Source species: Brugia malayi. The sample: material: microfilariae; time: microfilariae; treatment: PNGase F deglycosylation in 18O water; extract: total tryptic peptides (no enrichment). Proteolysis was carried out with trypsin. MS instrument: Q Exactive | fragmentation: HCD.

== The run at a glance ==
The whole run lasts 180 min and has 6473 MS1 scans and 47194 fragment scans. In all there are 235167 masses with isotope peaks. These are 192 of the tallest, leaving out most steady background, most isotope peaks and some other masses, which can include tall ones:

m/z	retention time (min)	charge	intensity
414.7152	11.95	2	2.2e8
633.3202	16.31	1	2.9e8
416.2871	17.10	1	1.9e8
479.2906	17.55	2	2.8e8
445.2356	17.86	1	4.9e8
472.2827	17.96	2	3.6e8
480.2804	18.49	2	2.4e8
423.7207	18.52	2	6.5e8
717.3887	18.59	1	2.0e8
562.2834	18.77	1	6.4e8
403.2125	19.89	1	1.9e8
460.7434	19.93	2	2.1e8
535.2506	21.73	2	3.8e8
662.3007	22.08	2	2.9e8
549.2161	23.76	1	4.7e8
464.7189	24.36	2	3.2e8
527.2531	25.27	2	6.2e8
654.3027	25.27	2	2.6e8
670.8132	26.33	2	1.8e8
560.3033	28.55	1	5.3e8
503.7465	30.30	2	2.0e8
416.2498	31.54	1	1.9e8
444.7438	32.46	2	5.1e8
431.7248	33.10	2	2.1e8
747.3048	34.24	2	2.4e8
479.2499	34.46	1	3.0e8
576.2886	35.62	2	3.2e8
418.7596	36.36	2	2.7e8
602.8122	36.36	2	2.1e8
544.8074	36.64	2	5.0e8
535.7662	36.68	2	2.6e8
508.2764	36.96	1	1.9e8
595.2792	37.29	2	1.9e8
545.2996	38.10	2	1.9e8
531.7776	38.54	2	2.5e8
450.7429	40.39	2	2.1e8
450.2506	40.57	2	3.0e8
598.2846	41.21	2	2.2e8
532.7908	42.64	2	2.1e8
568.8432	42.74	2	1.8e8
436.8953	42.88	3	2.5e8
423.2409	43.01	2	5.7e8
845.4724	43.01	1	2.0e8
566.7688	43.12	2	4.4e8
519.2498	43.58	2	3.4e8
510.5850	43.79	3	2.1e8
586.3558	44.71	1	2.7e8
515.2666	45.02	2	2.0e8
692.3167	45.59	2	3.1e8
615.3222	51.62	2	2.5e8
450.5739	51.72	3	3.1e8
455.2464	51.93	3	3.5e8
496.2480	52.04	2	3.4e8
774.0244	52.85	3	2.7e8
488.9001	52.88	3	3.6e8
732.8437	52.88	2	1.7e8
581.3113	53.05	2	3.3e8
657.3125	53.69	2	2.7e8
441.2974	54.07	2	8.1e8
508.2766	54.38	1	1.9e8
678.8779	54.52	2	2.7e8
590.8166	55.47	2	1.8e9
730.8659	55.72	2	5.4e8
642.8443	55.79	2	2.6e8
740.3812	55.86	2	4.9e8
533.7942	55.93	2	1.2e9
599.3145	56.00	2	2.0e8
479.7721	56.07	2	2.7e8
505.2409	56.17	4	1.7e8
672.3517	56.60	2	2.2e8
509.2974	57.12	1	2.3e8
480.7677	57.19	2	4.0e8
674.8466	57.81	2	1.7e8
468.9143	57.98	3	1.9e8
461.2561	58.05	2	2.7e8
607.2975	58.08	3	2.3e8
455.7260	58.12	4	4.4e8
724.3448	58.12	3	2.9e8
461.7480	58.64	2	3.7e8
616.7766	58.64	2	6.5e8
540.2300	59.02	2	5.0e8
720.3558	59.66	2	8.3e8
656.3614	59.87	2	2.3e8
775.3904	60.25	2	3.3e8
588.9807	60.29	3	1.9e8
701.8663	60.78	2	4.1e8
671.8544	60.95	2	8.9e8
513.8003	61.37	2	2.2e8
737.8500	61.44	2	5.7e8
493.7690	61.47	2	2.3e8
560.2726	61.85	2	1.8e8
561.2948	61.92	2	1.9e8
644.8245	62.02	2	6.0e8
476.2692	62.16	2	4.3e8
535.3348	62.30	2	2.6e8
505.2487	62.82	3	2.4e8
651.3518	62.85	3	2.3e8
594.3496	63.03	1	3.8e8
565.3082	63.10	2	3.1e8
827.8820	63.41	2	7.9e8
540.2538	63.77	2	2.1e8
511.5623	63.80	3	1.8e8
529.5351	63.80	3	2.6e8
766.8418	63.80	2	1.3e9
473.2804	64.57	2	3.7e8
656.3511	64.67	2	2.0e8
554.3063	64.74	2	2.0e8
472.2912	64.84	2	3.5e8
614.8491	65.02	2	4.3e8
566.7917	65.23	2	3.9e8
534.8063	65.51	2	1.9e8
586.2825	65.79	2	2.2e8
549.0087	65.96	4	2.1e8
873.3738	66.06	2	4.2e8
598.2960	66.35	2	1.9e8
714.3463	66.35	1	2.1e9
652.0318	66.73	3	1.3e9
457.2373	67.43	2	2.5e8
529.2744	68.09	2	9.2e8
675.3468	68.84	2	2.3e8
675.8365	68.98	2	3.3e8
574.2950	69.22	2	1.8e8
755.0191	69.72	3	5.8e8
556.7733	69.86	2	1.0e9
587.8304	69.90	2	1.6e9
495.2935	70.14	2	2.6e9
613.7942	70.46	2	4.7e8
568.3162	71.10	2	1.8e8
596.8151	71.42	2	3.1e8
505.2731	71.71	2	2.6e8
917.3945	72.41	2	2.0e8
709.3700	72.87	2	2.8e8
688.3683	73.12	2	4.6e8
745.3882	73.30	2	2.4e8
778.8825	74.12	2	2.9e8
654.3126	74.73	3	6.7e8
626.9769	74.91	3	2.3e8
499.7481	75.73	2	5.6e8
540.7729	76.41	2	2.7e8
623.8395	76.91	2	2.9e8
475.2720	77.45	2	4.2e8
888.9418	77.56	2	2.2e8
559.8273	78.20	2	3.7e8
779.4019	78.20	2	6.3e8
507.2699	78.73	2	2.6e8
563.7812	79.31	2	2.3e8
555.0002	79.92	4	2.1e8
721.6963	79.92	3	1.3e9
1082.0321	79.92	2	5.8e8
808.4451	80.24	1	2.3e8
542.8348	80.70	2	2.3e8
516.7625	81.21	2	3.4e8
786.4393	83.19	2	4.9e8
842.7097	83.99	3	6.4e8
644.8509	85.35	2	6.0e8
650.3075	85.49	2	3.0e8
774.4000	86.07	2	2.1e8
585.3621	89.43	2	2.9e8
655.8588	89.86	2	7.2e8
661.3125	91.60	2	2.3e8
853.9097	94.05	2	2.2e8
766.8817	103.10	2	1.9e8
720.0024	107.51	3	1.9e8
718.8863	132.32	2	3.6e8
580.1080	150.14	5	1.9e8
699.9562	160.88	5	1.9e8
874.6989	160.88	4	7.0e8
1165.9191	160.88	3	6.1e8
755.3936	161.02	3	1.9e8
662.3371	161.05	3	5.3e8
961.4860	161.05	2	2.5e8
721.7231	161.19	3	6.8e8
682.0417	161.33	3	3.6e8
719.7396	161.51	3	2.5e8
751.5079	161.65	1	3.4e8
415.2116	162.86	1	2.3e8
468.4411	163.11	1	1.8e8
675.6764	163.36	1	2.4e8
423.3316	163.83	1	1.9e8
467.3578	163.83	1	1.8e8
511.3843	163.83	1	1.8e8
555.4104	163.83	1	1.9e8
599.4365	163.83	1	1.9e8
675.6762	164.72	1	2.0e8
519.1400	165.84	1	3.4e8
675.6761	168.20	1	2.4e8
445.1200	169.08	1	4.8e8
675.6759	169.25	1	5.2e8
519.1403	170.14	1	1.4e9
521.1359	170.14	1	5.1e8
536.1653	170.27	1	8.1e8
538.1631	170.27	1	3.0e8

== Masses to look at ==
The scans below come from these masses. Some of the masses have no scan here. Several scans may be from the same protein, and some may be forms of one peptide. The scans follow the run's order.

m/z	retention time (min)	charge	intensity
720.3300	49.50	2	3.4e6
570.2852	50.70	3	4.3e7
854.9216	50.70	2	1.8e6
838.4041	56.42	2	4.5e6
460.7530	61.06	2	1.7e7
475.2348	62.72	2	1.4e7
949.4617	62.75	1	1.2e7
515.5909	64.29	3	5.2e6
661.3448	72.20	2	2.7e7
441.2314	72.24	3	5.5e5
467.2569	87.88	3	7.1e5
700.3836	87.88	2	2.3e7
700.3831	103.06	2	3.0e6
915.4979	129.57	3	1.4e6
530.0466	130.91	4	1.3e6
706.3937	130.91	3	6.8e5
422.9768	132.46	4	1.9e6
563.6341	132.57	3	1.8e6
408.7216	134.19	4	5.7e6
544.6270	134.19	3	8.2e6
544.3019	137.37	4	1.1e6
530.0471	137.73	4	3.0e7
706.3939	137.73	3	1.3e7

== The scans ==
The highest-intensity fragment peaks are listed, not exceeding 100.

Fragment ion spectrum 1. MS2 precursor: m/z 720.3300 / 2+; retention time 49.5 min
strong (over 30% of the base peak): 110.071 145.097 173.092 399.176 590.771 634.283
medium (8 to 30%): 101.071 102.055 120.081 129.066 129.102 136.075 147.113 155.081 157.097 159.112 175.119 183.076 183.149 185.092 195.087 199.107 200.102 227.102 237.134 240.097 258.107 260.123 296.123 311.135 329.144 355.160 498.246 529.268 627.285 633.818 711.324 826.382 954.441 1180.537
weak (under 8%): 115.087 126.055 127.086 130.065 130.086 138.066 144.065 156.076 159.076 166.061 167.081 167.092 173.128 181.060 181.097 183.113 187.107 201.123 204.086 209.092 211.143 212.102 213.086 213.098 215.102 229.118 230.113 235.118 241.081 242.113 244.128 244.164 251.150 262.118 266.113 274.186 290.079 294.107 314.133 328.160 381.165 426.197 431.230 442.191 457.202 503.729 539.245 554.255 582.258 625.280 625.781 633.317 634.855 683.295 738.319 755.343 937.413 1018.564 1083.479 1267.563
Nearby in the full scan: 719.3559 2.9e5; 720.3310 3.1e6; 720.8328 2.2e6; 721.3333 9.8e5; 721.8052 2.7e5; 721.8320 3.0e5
Ion assignments: {"y2": 262.118, "y3": 399.176, "y4": 498.246, "y5": 627.285, "y6": 755.343, "y7": 826.382, "y8": 954.441, "y9": 1083.479, "y10": 1180.537, "y10++": 590.771, "y11": 1267.563, "y11++": 634.283, "b2": 173.092, "b3": 260.123, "y3-H2O": 381.165, "y6-NH3": 738.319, "y8-NH3": 937.413, "y10-NH3++": 582.258, "y11-H2O++": 625.280, "y11-NH3++": 625.781, "b2-H2O": 155.081, "b3-H2O": 242.113, "a2": 145.097, "precursor-H2O++": 711.324, "int. SP-CO": 157.097, "int. AS": 159.076, "int. SP-H2O": 167.081, "int. HG-CO": 167.092, "int. SP": 185.092, "int. HG": 195.087, "int. PE-CO": 199.107, "int. QA": 200.102, "int. EV-CO": 201.123, "int. PE-H2O": 209.092, "int. PE": 227.102, "int. EV": 229.118, "int. EQ-CO": 230.113, "int. VH": 237.134, "int. EQ-H2O": 240.097, "int. EQ": 258.107, "int. SPE-H2O": 296.123, "int. EQA-H2O": 311.135, "int. SPE": 314.133, "int. QAQ": 328.160, "int. EQA": 329.144, "int. PEQ": 355.160, "int. PEQA": 426.197, "int. SPEQ": 442.191, "int. EQAQ": 457.202, "int. PEQAQ": 554.255, "int. PEQAQE": 683.295, "Imm-Q": 101.071, "Imm-E": 102.055, "Imm-H": 110.071}
Best hit: TASPEQAQEVHGW
Chance of being right: 0.99
Lower-ranked matches: none close
Protein: Triosephosphate isomerase (bma-tpi-1, A0A0J9YA50)

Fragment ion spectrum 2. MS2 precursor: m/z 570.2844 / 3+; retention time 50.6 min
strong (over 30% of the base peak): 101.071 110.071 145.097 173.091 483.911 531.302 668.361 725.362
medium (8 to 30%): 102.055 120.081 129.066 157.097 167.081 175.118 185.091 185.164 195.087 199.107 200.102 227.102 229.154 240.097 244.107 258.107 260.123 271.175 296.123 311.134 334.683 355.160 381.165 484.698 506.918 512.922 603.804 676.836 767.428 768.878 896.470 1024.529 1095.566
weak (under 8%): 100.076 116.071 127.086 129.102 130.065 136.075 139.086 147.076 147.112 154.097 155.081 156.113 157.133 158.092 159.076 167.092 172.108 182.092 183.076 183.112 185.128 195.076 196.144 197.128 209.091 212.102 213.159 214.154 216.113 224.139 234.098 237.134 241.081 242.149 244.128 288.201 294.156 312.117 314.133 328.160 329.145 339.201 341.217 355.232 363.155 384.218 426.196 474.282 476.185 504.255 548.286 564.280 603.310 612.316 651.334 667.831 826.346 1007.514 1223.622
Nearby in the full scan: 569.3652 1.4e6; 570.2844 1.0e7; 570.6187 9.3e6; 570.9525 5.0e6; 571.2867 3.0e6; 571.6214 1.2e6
Compared with scan 1, this peptide measures about 269.19 Da heavier. Shared peaks include scan 1's b2 and b3. Shifted by that mass: scan 1's y2 to 531.302 (y4 here), y3 to 668.361 (y5 here), y4 to 767.428 (y6 here), y5 to 896.470 (y7 here), y6 to 1024.529 (y8 here).
Ion assignments: {"y1": 175.118, "y2": 288.201, "y3": 474.282, "y4": 531.302, "y5": 668.361, "y5++": 334.683, "y6": 767.428, "y6++": 384.218, "y7": 896.470, "y8": 1024.529, "y9": 1095.566, "y9++": 548.286, "y10": 1223.622, "y10++": 612.316, "y11++": 676.836, "y12++": 725.362, "y12+++": 483.911, "y13++": 768.878, "y13+++": 512.922, "b2": 173.091, "b3": 260.123, "y1-NH3": 158.092, "y2-NH3": 271.175, "y5-NH3": 651.334, "y8-NH3++": 504.255, "y10-H2O++": 603.310, "y10-NH3++": 603.804, "y11-H2O++": 667.831, "b2-H2O": 155.081, "a2": 145.097, "precursor-H2O+++": 564.280, "int. SP-CO": 157.097, "int. AS": 159.076, "int. SP-H2O": 167.081, "int. HG-CO": 167.092, "int. QA-CO": 172.108, "int. SP": 185.091, "int. HG": 195.087, "int. PE-CO": 199.107, "int. QA": 200.102, "int. PE-H2O": 209.091, "int. GW-CO": 216.113, "int. PE": 227.102, "int. VH": 237.134, "int. EQ-H2O": 240.097, "int. GW": 244.107, "int. EQ": 258.107, "int. VHG": 294.156, "int. SPE-H2O": 296.123, "int. EQA-H2O": 311.134, "int. SPE": 314.133, "int. QAQ": 328.160, "int. EQA": 329.145, "int. PEQ": 355.160, "int. HGW": 381.165, "int. PEQA": 426.196, "Imm-Q": 101.071, "Imm-E": 102.055, "Imm-H": 110.071}
Best hit: TASPEQAQEVHGWIR
Chance of being right: 0.99
Lower-ranked matches: none close
Protein: Triosephosphate isomerase (bma-tpi-1, A0A0J9YA50)

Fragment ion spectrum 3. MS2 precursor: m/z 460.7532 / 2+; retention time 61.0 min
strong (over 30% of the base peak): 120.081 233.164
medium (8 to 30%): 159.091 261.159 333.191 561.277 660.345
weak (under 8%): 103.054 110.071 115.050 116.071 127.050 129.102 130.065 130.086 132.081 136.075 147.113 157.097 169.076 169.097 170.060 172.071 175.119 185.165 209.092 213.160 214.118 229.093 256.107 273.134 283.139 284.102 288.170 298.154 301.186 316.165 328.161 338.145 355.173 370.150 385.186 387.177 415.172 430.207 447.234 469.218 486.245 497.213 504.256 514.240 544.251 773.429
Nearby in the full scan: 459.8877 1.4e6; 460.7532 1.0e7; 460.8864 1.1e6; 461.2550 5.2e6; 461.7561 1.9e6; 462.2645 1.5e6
Ion assignments: {"y1": 147.113, "y2": 333.191, "y3": 447.234, "y4": 504.256, "y5": 561.277, "y6": 660.345, "y7": 773.429, "b2": 261.159, "y1-H2O": 129.102, "y1-NH3": 130.086, "y2-NH3": 316.165, "y3-NH3": 430.207, "y4-H2O": 486.245, "y5-NH3": 544.251, "a2": 233.164, "int. GG": 115.050, "int. VG": 157.097, "int. GN": 172.071, "int. LV-CO": 185.165, "int. LV": 213.160, "int. VGG": 214.118, "int. GGN": 229.093, "int. VGGN": 328.161, "int. GGNW": 415.172, "Imm-F": 120.081, "Imm-W": 159.091}
Best hit: FLVGGNWK
Chance of being right: 0.99
Lower-ranked matches: none close
Protein: Triosephosphate isomerase (bma-tpi-1, A0A0J9YA50)

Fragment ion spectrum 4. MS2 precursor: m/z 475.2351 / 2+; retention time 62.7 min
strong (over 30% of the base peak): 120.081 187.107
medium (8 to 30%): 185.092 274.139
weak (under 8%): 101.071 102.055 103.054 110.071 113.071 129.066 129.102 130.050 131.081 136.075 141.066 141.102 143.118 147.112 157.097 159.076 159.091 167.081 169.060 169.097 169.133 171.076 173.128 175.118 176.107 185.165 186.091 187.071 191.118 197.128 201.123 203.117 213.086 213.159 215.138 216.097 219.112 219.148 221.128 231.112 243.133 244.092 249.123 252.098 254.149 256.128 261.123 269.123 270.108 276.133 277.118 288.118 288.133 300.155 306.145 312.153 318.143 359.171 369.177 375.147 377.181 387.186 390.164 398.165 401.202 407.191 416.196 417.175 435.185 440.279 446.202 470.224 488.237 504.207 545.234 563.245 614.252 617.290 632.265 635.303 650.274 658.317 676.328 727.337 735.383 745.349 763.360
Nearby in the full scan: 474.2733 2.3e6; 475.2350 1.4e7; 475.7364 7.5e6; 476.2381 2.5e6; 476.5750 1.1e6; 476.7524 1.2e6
Ion assignments: {"y2": 187.107, "y3": 274.139, "b2": 129.066, "b3": 276.133, "b4": 377.181, "b6": 563.245, "b7": 676.328, "b8": 763.360, "y2-H2O": 169.097, "y3-H2O": 256.128, "b4-H2O": 359.171, "b5-H2O": 416.196, "b6-H2O": 545.234, "b7-H2O": 658.317, "b8-H2O": 745.349, "a2": 101.071, "int. TG-CO": 131.081, "int. TG-H2O": 141.066, "int. SP-CO": 157.097, "int. TG": 159.076, "int. SP-H2O": 167.081, "int. GE-H2O": 169.060, "int. IS-CO": 173.128, "int. SP": 185.092, "int. GE": 187.071, "int. AF-CO": 191.118, "int. IS": 201.123, "int. EI-CO": 215.138, "int. AF": 219.112, "int. FT-CO": 221.128, "int. FT-H2O": 231.112, "int. EI": 243.133, "int. FT": 249.123, "int. TGE-H2O": 270.108, "int. TGE": 288.118, "int. FTG-H2O": 288.133, "int. GEI": 300.155, "int. FTG": 306.145, "int. GEIS": 387.186, "int. TGEI": 401.202, "int. FTGE": 435.185, "Imm-E": 102.055, "Imm-F": 120.081}
Best hit: GAFTGEISPA
Chance of being right: 0.99
Lower-ranked matches: none close
Protein: Triosephosphate isomerase (bma-tpi-1, A0A0J9YA50)

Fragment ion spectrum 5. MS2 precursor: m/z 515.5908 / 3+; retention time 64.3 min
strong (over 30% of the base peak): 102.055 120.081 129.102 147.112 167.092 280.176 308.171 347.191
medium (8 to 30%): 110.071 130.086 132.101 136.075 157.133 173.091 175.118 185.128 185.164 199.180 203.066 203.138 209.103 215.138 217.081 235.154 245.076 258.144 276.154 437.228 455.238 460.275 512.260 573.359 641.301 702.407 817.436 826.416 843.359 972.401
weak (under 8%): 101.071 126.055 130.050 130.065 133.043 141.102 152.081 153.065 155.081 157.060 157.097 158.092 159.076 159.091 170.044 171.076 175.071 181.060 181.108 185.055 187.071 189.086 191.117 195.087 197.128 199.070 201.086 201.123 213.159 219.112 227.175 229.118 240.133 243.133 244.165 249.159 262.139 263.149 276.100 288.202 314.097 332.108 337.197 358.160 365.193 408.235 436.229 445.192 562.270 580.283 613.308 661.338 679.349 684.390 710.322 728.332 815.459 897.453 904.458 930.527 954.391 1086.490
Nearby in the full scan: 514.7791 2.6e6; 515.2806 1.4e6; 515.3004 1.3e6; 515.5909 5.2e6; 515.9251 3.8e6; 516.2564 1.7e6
Ion assignments: {"y1": 147.112, "y2": 276.154, "y3": 347.191, "y4": 460.275, "y5": 573.359, "y6": 702.407, "y8": 904.458, "b2": 308.171, "b3": 455.238, "b4": 512.260, "b5": 641.301, "b6": 728.332, "b7": 843.359, "b8": 972.401, "y1-H2O": 129.102, "y1-NH3": 130.086, "y2-H2O": 258.144, "y6-H2O": 684.390, "b3-H2O": 437.228, "b6-H2O": 710.322, "b8-H2O": 954.391, "a1": 167.092, "a2": 280.176, "a5": 613.308, "int. IA-CO": 157.133, "int. GE-CO": 159.076, "int. AE-CO": 173.091, "int. SD-CO": 175.071, "int. SD-H2O": 185.055, "int. IA": 185.128, "int. GE": 187.071, "int. ES-CO": 189.086, "int. ES-H2O": 199.070, "int. LI-CO": 199.180, "int. AE": 201.086, "int. SD": 203.066, "int. EL-CO": 215.138, "int. ES": 217.081, "int. LI": 227.175, "int. EL": 243.133, "int. DE": 245.076, "int. ESD-H2O": 314.097, "int. ESD": 332.108, "int. DEL": 358.160, "int. SDEL": 445.192, "Imm-E": 102.055, "Imm-H": 110.071, "Imm-F": 120.081}
Best hit: H(cam)IFGESDELIAEK
Chance of being right: 0.70
Lower-ranked matches: (cam)-HIFGESDELIAEK - 0.20
The fragments leave the site open.
Protein: Triosephosphate isomerase (bma-tpi-1, A0A0J9YA50)

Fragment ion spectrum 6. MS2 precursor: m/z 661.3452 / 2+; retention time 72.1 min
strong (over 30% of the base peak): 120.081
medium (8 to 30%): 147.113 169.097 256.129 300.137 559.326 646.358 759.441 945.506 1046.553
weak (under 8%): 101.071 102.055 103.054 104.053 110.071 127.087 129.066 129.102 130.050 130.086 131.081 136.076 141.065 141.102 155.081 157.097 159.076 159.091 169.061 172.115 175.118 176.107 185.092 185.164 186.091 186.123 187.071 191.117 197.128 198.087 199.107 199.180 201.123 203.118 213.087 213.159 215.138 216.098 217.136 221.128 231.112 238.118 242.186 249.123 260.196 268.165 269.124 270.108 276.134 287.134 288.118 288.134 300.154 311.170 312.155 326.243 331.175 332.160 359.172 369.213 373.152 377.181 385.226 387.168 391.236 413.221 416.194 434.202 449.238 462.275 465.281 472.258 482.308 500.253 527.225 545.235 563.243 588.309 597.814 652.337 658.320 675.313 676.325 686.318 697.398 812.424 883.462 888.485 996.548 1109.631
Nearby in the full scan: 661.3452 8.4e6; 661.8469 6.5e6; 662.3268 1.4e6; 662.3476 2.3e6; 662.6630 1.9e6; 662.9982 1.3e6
Against scan 4, the neutral mass is about 372.22 Da heavier. Shared peaks include that scan's b2, b3, b4, b6 and b7. Shifted by that mass: scan 4's y2 to 559.326 (y5 here), y3 to 646.358 (y6 here).
Ion assignments: {"y1": 147.113, "y2": 260.196, "y3": 391.236, "y4": 462.275, "y5": 559.326, "y6": 646.358, "y7": 759.441, "y8": 888.485, "y9": 945.506, "y10": 1046.553, "b2": 129.066, "b3": 276.134, "b4": 377.181, "b5": 434.202, "b6": 563.243, "b7": 676.325, "y1-H2O": 129.102, "y1-NH3": 130.086, "y2-H2O": 242.186, "y11-H2O++": 588.309, "b4-H2O": 359.172, "b5-H2O": 416.194, "b6-H2O": 545.235, "b7-H2O": 658.320, "a2": 101.071, "precursor-H2O++": 652.337, "int. TG-CO": 131.081, "int. TG-H2O": 141.065, "int. PA-CO": 141.102, "int. SP-CO": 157.097, "int. TG": 159.076, "int. GE-H2O": 169.061, "int. PA": 169.097, "int. SP": 185.092, "int. GE": 187.071, "int. IS": 201.123, "int. FT-CO": 221.128, "int. FT-H2O": 231.112, "int. SPA-H2O": 238.118, "int. FT": 249.123, "int. SPA": 256.129, "int. TGE-H2O": 270.108, "int. TGE": 288.118, "int. PAM": 300.137, "int. GEI": 300.154, "int. ISPA": 369.213, "int. SPAM": 387.168, "int. PAMI": 413.221, "Imm-E": 102.055, "Imm-M": 104.053, "Imm-F": 120.081}
Best hit: GAFTGEISPAMIK
Chance of being right: 0.99
Lower-ranked matches: none close
Protein: Triosephosphate isomerase (bma-tpi-1, A0A0J9YA50)

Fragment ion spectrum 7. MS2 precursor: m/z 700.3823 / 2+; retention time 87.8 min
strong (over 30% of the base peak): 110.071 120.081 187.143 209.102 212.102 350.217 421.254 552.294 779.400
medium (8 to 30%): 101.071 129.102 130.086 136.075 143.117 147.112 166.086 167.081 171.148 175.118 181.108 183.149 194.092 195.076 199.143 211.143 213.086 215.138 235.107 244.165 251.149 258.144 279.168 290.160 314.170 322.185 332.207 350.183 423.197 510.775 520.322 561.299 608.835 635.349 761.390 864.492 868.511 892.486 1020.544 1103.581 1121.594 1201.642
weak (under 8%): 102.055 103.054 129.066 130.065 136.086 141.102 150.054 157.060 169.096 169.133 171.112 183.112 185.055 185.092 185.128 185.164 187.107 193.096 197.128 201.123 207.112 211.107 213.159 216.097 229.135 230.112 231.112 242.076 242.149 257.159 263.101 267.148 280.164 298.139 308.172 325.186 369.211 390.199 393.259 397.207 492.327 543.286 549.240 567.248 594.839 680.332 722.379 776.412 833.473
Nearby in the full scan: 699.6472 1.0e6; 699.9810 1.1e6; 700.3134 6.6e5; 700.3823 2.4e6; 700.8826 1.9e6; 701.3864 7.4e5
Ion assignments: {"y1": 166.086, "y2": 279.168, "b2": 213.159, "b3": 350.217, "b4": 421.254, "b5": 520.322, "b6": 635.349, "b7": 722.379, "b8": 779.400, "b9": 892.486, "b10": 1020.544, "b10++": 510.775, "b11": 1121.594, "b11++": 561.299, "b3-H2O": 332.207, "b8-H2O": 761.390, "b11-H2O": 1103.581, "b11-H2O++": 552.294, "b12-H2O++": 608.835, "a2": 185.164, "a4": 393.259, "a5": 492.327, "a9": 864.492, "int. AV-CO": 143.117, "int. AV": 171.112, "int. HA-CO": 181.108, "int. TI-CO": 187.143, "int. TI-H2O": 197.128, "int. HA": 209.102, "int. QT-H2O": 212.102, "int. TI": 215.138, "int. QT": 230.112, "int. LQ": 242.149, "int. LH": 251.149, "int. SGL": 258.144, "int. HAV": 308.172, "int. LHA": 322.185, "int. HAVD": 423.197, "Imm-Q": 101.071, "Imm-H": 110.071, "Imm-F": 120.081}
Best hit: VLHAVDSGLQTIF
Chance of being right: 0.99
Lower-ranked matches: none close
Protein: Triosephosphate isomerase (bma-tpi-1, A0A0J9YA50)

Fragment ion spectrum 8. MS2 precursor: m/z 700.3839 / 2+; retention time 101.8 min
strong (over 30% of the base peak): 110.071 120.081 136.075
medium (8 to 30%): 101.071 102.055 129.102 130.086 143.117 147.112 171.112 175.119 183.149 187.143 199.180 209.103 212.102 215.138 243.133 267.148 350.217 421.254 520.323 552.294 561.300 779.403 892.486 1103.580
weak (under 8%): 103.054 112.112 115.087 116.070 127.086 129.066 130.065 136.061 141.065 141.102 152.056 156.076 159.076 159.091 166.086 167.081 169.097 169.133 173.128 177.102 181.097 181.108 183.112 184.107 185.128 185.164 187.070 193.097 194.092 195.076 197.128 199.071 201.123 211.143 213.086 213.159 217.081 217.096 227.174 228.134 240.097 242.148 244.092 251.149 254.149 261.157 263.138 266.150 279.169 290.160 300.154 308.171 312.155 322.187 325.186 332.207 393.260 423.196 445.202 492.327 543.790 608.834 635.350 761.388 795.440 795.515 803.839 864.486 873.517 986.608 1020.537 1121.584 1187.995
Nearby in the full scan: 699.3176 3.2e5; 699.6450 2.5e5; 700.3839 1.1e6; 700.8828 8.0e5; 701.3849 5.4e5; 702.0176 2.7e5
Same precursor as scan 7, but 14 min later. Recurring here: scan 7's b6, b8, b9, b10, b11, b11++, y1 and y2.
Ion assignments: {"y1": 166.086, "y2": 279.169, "b2": 213.159, "b3": 350.217, "b4": 421.254, "b5": 520.323, "b6": 635.350, "b8": 779.403, "b9": 892.486, "b10": 1020.537, "b11": 1121.584, "b11++": 561.300, "y2-H2O": 261.157, "b3-H2O": 332.207, "b8-H2O": 761.388, "b11-H2O": 1103.580, "b11-H2O++": 552.294, "b12-H2O++": 608.834, "a2": 185.164, "a4": 393.260, "a5": 492.327, "a9": 864.486, "int. HAV": 308.171, "int. LHA": 322.187, "int. HAVD": 423.196, "Imm-Q": 101.071, "Imm-H": 110.071, "Imm-F": 120.081}
Best hit: VLHAVDSGLQTIF
Chance of being right: 0.99
Lower-ranked matches: none close
Protein: Triosephosphate isomerase (bma-tpi-1, A0A0J9YA50)

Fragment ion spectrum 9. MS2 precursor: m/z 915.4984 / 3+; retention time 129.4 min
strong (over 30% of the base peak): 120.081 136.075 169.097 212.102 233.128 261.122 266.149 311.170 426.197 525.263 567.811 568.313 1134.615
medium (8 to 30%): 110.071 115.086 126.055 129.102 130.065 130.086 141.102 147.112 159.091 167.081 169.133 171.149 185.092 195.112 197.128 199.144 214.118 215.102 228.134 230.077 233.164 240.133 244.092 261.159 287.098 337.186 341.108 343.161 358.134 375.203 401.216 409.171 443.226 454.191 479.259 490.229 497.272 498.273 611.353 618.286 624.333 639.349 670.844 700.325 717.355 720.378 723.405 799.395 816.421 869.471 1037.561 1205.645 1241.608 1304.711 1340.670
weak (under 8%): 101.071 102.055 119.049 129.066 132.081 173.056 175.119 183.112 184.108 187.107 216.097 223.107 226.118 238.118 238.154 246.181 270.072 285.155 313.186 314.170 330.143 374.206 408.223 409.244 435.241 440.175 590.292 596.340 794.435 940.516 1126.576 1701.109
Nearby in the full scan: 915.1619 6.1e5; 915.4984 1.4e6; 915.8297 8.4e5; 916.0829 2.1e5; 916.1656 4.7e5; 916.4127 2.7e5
Ion assignments: {"y1": 147.112, "y2": 246.181, "y3": 409.244, "y7": 869.471, "y7++": 435.241, "y8": 940.516, "y9": 1037.561, "y10": 1134.615, "y10++": 567.811, "y11": 1205.645, "y12": 1304.711, "b2": 261.159, "b3": 375.203, "b4": 490.229, "b6": 618.286, "b7": 717.355, "b8": 816.421, "b11": 1126.576, "b12": 1241.608, "b13": 1340.670, "y1-H2O": 129.102, "y1-NH3": 130.086, "b7-NH3": 700.325, "b8-NH3": 799.395, "a2": 233.164, "a6": 590.292, "int. GAV": 228.134, "int. DGA": 244.092, "int. APP": 266.149, "int. NDG": 287.098, "int. VPN": 311.170, "int. VDV": 314.170, "int. APPA": 337.186, "int. LND": 343.161, "int. NDGA": 358.134, "int. PYL": 374.206, "int. PNVD": 426.197, "int. PNVDV": 525.263, "int. PNVDVV": 624.333, "int. PPAPYL": 639.349, "Imm-F": 120.081, "Imm-Y": 136.075, "y10++ isotope": 568.313}
Best hit: FLNDGAVVPNVDVVVAPPAPYLSYVK via the M+1 peak
Chance of being right: 0.99
Lower-ranked matches: none close
Protein: Triosephosphate isomerase (bma-tpi-1, A0A0J9YA50)

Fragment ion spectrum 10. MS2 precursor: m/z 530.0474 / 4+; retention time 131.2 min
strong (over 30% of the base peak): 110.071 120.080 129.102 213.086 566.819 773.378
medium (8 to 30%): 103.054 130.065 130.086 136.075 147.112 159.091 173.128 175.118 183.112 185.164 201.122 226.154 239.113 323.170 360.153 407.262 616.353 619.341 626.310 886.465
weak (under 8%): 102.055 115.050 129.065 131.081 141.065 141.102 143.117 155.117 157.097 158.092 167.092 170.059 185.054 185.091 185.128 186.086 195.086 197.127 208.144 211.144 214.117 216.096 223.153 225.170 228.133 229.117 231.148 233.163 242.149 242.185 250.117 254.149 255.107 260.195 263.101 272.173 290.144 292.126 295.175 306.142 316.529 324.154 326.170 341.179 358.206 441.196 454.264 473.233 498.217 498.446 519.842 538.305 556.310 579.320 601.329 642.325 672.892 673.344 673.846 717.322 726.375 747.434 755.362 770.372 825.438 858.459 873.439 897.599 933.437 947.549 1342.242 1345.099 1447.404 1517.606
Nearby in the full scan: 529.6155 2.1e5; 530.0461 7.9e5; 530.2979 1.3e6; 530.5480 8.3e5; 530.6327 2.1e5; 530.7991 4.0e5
Ion assignments: {"y1": 147.112, "y2": 260.195, "y3": 407.262, "y5": 619.341, "y6": 747.434, "y8": 947.549, "y10++": 538.305, "y11++": 566.819, "y12++": 616.353, "y13++": 672.892, "b2": 226.154, "b3": 341.179, "b4": 454.264, "b6": 626.310, "b7": 773.378, "b8": 886.465, "y1-H2O": 129.102, "y1-NH3": 130.086, "y2-H2O": 242.185, "y5-H2O": 601.329, "b2-H2O": 208.144, "b3-H2O": 323.170, "b3-NH3": 324.154, "b7-H2O": 755.362, "int. GG": 115.050, "int. GA": 129.065, "int. VG": 157.097, "int. SL-CO": 173.128, "int. SL-H2O": 183.112, "int. PD-CO": 185.091, "int. GGA": 186.086, "int. SL": 201.122, "int. PD": 213.086, "int. VGG": 214.117, "int. GAS": 216.096, "int. DI": 229.117, "int. DF": 263.101, "int. PDI": 326.170, "int. PDF": 360.153, "int. PDID": 441.196, "int. PDFI": 473.233, "int. PDIDG": 498.217, "Imm-F": 120.080}
Best hit: KPDIDGFLVGGASLKPDFIK
Chance of being right: 0.99
Lower-ranked matches: none close
Protein: Triosephosphate isomerase (bma-tpi-1, A0A0J9YA50)

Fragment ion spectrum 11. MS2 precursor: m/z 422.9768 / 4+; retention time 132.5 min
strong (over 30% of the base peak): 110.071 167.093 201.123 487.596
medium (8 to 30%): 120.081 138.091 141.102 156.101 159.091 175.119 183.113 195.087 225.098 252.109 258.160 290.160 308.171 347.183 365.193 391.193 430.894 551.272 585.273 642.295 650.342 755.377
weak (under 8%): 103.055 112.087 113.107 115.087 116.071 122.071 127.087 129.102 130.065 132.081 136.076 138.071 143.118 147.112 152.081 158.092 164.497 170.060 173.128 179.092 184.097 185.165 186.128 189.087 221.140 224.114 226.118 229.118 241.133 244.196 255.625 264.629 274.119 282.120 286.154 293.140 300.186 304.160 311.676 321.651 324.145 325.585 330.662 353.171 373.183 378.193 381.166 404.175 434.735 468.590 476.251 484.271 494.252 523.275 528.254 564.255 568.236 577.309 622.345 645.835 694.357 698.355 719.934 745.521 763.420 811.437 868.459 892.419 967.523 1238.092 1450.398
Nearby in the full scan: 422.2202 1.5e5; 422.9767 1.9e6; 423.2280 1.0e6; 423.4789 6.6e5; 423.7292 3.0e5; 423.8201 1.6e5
Ion assignments: {"y1": 175.119, "y2": 304.160, "y3": 391.193, "y4": 585.273, "y4++": 293.140, "y5": 642.295, "y5++": 321.651, "y6": 755.377, "y6++": 378.193, "y7": 868.459, "y7++": 434.735, "y7+++": 290.160, "y8": 967.523, "y8++": 484.271, "y9++": 577.309, "y10++": 645.835, "y10+++": 430.894, "y11+++": 468.590, "y12+++": 487.596, "b2": 229.118, "y1-NH3": 158.092, "y2-H2O": 286.154, "y3-H2O": 373.183, "a2": 201.123, "int. GH(cam)-CO": 224.114, "int. GH(cam)": 252.109, "int. H(cam)S": 282.120, "int. GLH": 308.171, "int. HW": 324.145, "int. LGH(cam)": 365.193, "int. GLHW": 494.252, "Imm-H": 110.071, "Imm-R-NH3": 112.087, "Imm-W": 159.091}
Best hit: DLGLHWVILGH(cam)SER
Chance of being right: 0.70
Lower-ranked matches: none close
Protein: Triosephosphate isomerase (bma-tpi-1, A0A0J9YA50), if the peptide is right

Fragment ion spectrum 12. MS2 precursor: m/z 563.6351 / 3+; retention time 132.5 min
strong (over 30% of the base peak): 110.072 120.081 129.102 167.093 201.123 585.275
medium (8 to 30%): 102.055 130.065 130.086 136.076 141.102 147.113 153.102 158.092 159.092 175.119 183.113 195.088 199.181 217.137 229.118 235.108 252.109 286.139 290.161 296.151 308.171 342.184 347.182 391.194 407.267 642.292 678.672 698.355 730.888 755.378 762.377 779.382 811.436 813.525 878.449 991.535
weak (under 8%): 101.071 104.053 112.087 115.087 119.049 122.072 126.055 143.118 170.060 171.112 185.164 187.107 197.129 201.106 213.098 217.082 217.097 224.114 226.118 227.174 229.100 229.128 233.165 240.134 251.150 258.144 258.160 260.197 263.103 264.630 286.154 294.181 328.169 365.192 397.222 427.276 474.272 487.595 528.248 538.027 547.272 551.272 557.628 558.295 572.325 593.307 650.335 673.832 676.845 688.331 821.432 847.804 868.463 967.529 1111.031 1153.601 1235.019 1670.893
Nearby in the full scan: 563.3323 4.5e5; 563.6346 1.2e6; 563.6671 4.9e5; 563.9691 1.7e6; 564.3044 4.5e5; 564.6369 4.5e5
Ion assignments: {"y1": 175.119, "y3": 391.194, "y4": 528.248, "y4++": 264.630, "y5": 585.275, "y6": 698.355, "y7": 811.436, "y12++": 730.888, "y12+++": 487.595, "b2": 229.118, "b3": 286.139, "b5": 593.307, "b6": 779.382, "b7": 878.449, "b8": 991.535, "y1-NH3": 158.092, "y2-H2O": 286.154, "y7-H2O++": 397.222, "b10-H2O++": 572.325, "a2": 201.123, "a3": 258.144, "precursor-H2O+++": 557.628, "int. LGH": 308.171, "int. GLH(cam)": 365.192, "int. GLH(cam)W": 551.272, "Imm-E": 102.055, "Imm-H": 110.072, "Imm-R-NH3": 112.087, "Imm-W": 159.092}
Best hit: DLGLH(cam)WVILGHSER
Chance of being right: 0.55
Lower-ranked matches: DLGLHWVILGH(cam)SER - 0.15
The fragments leave the site open.
Protein: Triosephosphate isomerase (bma-tpi-1, A0A0J9YA50), if the peptide is right

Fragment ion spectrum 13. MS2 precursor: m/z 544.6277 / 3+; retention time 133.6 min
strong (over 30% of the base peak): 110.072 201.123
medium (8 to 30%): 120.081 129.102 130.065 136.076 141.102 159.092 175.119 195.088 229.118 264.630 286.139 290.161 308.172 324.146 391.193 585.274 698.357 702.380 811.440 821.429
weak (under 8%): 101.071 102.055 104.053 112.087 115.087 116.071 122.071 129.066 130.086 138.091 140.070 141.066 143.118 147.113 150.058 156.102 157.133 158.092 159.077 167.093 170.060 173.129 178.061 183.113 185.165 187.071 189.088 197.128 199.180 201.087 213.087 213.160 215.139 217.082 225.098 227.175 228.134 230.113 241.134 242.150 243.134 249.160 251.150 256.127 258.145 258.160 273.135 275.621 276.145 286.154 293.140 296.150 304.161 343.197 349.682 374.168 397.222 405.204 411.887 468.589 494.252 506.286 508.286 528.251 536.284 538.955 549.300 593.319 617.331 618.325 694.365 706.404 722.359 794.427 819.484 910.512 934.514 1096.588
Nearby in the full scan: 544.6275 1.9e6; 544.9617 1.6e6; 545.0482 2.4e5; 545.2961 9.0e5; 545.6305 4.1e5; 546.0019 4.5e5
Ion assignments: {"y1": 175.119, "y2": 304.161, "y3": 391.193, "y4": 528.251, "y4++": 264.630, "y5": 585.274, "y5++": 293.140, "y6": 698.357, "y6++": 349.682, "y7": 811.440, "y8": 910.512, "y9": 1096.588, "y10++": 617.331, "y12++": 702.380, "y12+++": 468.589, "y13+++": 506.286, "b2": 229.118, "b3": 286.139, "b5": 536.284, "b6": 722.359, "b7": 821.429, "b8": 934.514, "y1-NH3": 158.092, "y2-H2O": 286.154, "y3-NH3": 374.168, "y7-H2O++": 397.222, "a2": 201.123, "a3": 258.145, "a5": 508.286, "a6": 694.365, "precursor-NH3+++": 538.955, "int. GH-CO": 167.093, "int. VI-CO": 185.165, "int. SE-CO": 189.088, "int. GH": 195.088, "int. IL-CO": 199.180, "int. VI": 213.160, "int. SE": 217.082, "int. HS": 225.098, "int. IL": 227.175, "int. LH": 251.150, "int. HW-CO": 296.150, "int. GLH": 308.172, "int. HW": 324.146, "int. GLHW": 494.252, "Imm-E": 102.055, "Imm-H": 110.072, "Imm-R-NH3": 112.087, "Imm-W": 159.092}
Best hit: DLGLHWVILGHSER
Chance of being right: 0.99
Lower-ranked matches: none close
Protein: Triosephosphate isomerase (bma-tpi-1, A0A0J9YA50)

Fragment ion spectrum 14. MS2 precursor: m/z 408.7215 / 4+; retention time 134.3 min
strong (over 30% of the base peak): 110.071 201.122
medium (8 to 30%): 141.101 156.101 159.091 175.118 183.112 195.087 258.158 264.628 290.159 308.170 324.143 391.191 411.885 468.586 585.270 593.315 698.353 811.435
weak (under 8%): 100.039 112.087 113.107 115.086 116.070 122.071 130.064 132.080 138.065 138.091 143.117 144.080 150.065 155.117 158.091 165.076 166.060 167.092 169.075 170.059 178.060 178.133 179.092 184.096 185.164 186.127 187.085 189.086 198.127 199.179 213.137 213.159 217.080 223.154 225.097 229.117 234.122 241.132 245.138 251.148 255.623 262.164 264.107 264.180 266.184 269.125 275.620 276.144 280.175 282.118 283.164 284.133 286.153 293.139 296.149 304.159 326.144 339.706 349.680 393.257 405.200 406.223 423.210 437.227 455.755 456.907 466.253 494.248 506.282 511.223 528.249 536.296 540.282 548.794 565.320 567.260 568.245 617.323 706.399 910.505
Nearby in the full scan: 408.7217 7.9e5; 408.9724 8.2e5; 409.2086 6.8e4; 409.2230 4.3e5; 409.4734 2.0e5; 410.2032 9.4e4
The same neutral mass as scan 13, in a different charge state. Recurring here: that scan's y5++, y6, y6++, y7, y8, y10++, y12+++ and y13+++.
Ion assignments: {"y1": 175.118, "y2": 304.159, "y3": 391.191, "y4": 528.249, "y4++": 264.628, "y5": 585.270, "y5++": 293.139, "y6": 698.353, "y6++": 349.680, "y7": 811.435, "y7++": 406.223, "y8": 910.505, "y8++": 455.755, "y9++": 548.794, "y10++": 617.323, "y10+++": 411.885, "y12+++": 468.586, "y13+++": 506.282, "b2": 229.117, "y1-NH3": 158.091, "y4-NH3": 511.223, "y4-H2O++": 255.623, "y5-H2O": 567.260, "y5-NH3": 568.245, "y5-H2O++": 284.133, "y9-NH3++": 540.282, "a2": 201.122, "int. GH-CO": 167.092, "int. VI-CO": 185.164, "int. SE-CO": 189.086, "int. GH": 195.087, "int. VI": 213.159, "int. SE": 217.080, "int. LH-CO": 223.154, "int. HS": 225.097, "int. LH": 251.148, "int. WV-CO": 258.158, "int. GHS-H2O": 264.107, "int. GHS": 282.118, "int. WV": 286.153, "int. HW-CO": 296.149, "int. GLH": 308.170, "int. HW": 324.143, "int. HWV": 423.210, "int. LHW": 437.227, "int. GLHW": 494.248, "int. LHWV": 536.296, "Imm-H": 110.071, "Imm-R-NH3": 112.087, "Imm-W": 159.091}
Best hit: DLGLHWVILGHSER
Chance of being right: 0.99
Lower-ranked matches: none close
Protein: Triosephosphate isomerase (bma-tpi-1, A0A0J9YA50)

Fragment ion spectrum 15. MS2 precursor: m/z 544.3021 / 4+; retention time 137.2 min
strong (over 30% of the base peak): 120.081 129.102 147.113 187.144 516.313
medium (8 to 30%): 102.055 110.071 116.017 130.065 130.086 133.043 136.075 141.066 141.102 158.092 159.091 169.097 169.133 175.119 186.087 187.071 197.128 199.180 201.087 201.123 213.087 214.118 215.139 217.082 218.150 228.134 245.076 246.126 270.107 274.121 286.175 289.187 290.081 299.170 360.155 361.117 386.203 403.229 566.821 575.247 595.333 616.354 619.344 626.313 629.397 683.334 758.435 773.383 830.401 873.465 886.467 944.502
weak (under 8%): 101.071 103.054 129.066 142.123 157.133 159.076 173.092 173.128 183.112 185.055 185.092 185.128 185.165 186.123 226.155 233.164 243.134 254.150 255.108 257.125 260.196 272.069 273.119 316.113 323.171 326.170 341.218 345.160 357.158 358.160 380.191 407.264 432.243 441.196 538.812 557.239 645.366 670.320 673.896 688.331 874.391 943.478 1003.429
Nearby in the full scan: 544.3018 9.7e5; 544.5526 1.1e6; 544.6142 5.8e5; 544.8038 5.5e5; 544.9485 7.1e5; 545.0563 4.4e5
Ion assignments: {"y1": 147.113, "y2": 260.196, "y3": 407.264, "y5": 619.344, "y11++": 566.821, "y12++": 616.354, "b5": 626.313, "b6": 683.334, "b7": 830.401, "b8": 943.478, "y1-H2O": 129.102, "y1-NH3": 130.086, "b3-H2O": 380.191, "int. GGA": 186.087, "int. VGG": 214.118, "int. GGAS": 273.119, "int. PDI": 326.170, "int. PDF": 360.155, "int. PDID": 441.196, "Imm-F": 120.081}
Best hit: K(cam)PDIDGFLVGGASLKPDFIK
Chance of being right: 0.30
Lower-ranked matches: (cam)-KPDIDGFLVGGASLKPDFIK - 0.30; KPDIDGFLVGGASLK(cam)PDFIK - 0.10
The fragments leave the site open.
Protein: Triosephosphate isomerase (bma-tpi-1, A0A0J9YA50), if the peptide is right

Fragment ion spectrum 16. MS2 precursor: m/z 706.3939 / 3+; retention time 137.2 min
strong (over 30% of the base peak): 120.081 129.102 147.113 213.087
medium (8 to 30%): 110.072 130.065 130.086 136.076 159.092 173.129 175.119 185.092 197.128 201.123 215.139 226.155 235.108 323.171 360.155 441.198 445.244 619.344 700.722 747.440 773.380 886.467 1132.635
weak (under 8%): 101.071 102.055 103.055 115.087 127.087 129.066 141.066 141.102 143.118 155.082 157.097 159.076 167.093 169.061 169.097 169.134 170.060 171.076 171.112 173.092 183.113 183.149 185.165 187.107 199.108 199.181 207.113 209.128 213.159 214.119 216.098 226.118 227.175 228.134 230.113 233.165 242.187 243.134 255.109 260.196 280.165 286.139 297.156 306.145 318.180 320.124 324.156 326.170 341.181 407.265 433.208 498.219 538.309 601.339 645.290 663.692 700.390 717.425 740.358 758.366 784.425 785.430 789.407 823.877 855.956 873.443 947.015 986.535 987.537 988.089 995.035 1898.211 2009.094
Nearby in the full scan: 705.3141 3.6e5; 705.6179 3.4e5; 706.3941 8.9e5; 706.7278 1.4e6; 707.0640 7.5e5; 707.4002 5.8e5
The same neutral mass as scan 10, at another charge, but 6 min later. The peaks in common include scan 10's b7, b8, y1, y2, y3, y5, y6 and y10++.
Ion assignments: {"y1": 147.113, "y2": 260.196, "y3": 407.265, "y5": 619.344, "y6": 747.440, "y10++": 538.309, "y11": 1132.635, "y19++": 995.035, "y19+++": 663.692, "b2": 226.155, "b3": 341.181, "b7": 773.380, "b8": 886.467, "b17++": 855.956, "y1-H2O": 129.102, "y1-NH3": 130.086, "y2-H2O": 242.187, "y5-H2O": 601.339, "b2-NH3": 209.128, "b3-H2O": 323.171, "b3-NH3": 324.156, "precursor-H2O+++": 700.390, "precursor-NH3+++": 700.722, "int. VGG": 214.119, "int. GAS": 216.098, "int. IDG": 286.139, "int. GFL": 318.180, "int. DGF": 320.124, "int. PDI": 326.170, "int. PDF": 360.155, "int. IDGF": 433.208, "int. PDID": 441.198, "int. PDIDG": 498.219, "int. PDIDGF": 645.290, "Imm-F": 120.081}
Best hit: KPDIDGFLVGGASLKPDFIK
Chance of being right: 0.99
Lower-ranked matches: none close
Protein: Triosephosphate isomerase (bma-tpi-1, A0A0J9YA50)

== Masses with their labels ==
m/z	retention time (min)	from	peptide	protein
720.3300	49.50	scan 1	TASPEQAQEVHGW	bma-tpi-1
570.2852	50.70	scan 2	TASPEQAQEVHGWIR	bma-tpi-1
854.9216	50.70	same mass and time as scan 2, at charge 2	TASPEQAQEVHGWIR	bma-tpi-1
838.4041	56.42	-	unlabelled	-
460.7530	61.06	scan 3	FLVGGNWK	bma-tpi-1
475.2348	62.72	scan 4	GAFTGEISPA	bma-tpi-1
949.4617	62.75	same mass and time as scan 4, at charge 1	GAFTGEISPA	bma-tpi-1
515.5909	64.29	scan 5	H(cam)IFGESDELIAEK (site uncertain)	bma-tpi-1
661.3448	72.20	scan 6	GAFTGEISPAMIK	bma-tpi-1
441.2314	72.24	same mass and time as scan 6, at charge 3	GAFTGEISPAMIK	bma-tpi-1
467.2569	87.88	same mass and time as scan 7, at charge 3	VLHAVDSGLQTIF	bma-tpi-1
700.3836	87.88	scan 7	VLHAVDSGLQTIF	bma-tpi-1
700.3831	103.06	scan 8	VLHAVDSGLQTIF	bma-tpi-1
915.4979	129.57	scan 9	FLNDGAVVPNVDVVVAPPAPYLSYVK via the M+1 peak	bma-tpi-1
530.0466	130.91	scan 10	KPDIDGFLVGGASLKPDFIK	bma-tpi-1
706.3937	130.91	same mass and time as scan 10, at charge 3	KPDIDGFLVGGASLKPDFIK	bma-tpi-1
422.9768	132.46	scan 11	DLGLHWVILGH(cam)SER (uncertain)	bma-tpi-1, if the peptide is right
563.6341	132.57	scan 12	DLGLH(cam)WVILGHSER (uncertain)	bma-tpi-1, if the peptide is right
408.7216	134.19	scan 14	DLGLHWVILGHSER	bma-tpi-1
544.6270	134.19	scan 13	DLGLHWVILGHSER	bma-tpi-1
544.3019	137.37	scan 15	K(cam)PDIDGFLVGGASLKPDFIK (only a guess)	bma-tpi-1, if the peptide is right
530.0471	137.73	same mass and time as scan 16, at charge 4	KPDIDGFLVGGASLKPDFIK	bma-tpi-1
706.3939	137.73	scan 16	KPDIDGFLVGGASLKPDFIK	bma-tpi-1

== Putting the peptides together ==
- Scans 1, 2, 3, 4, 5, 6, 7, 8, 9, 10, 13, 14 and 16: 10 peptides of Triosephosphate isomerase (bma-tpi-1, A0A0J9YA50). These scans cover residues 5-12, 26-51, 71-97, 99-124, 174-188 and 222-241 of its 247 residues. Scans 11, 12 and 15 may belong here too.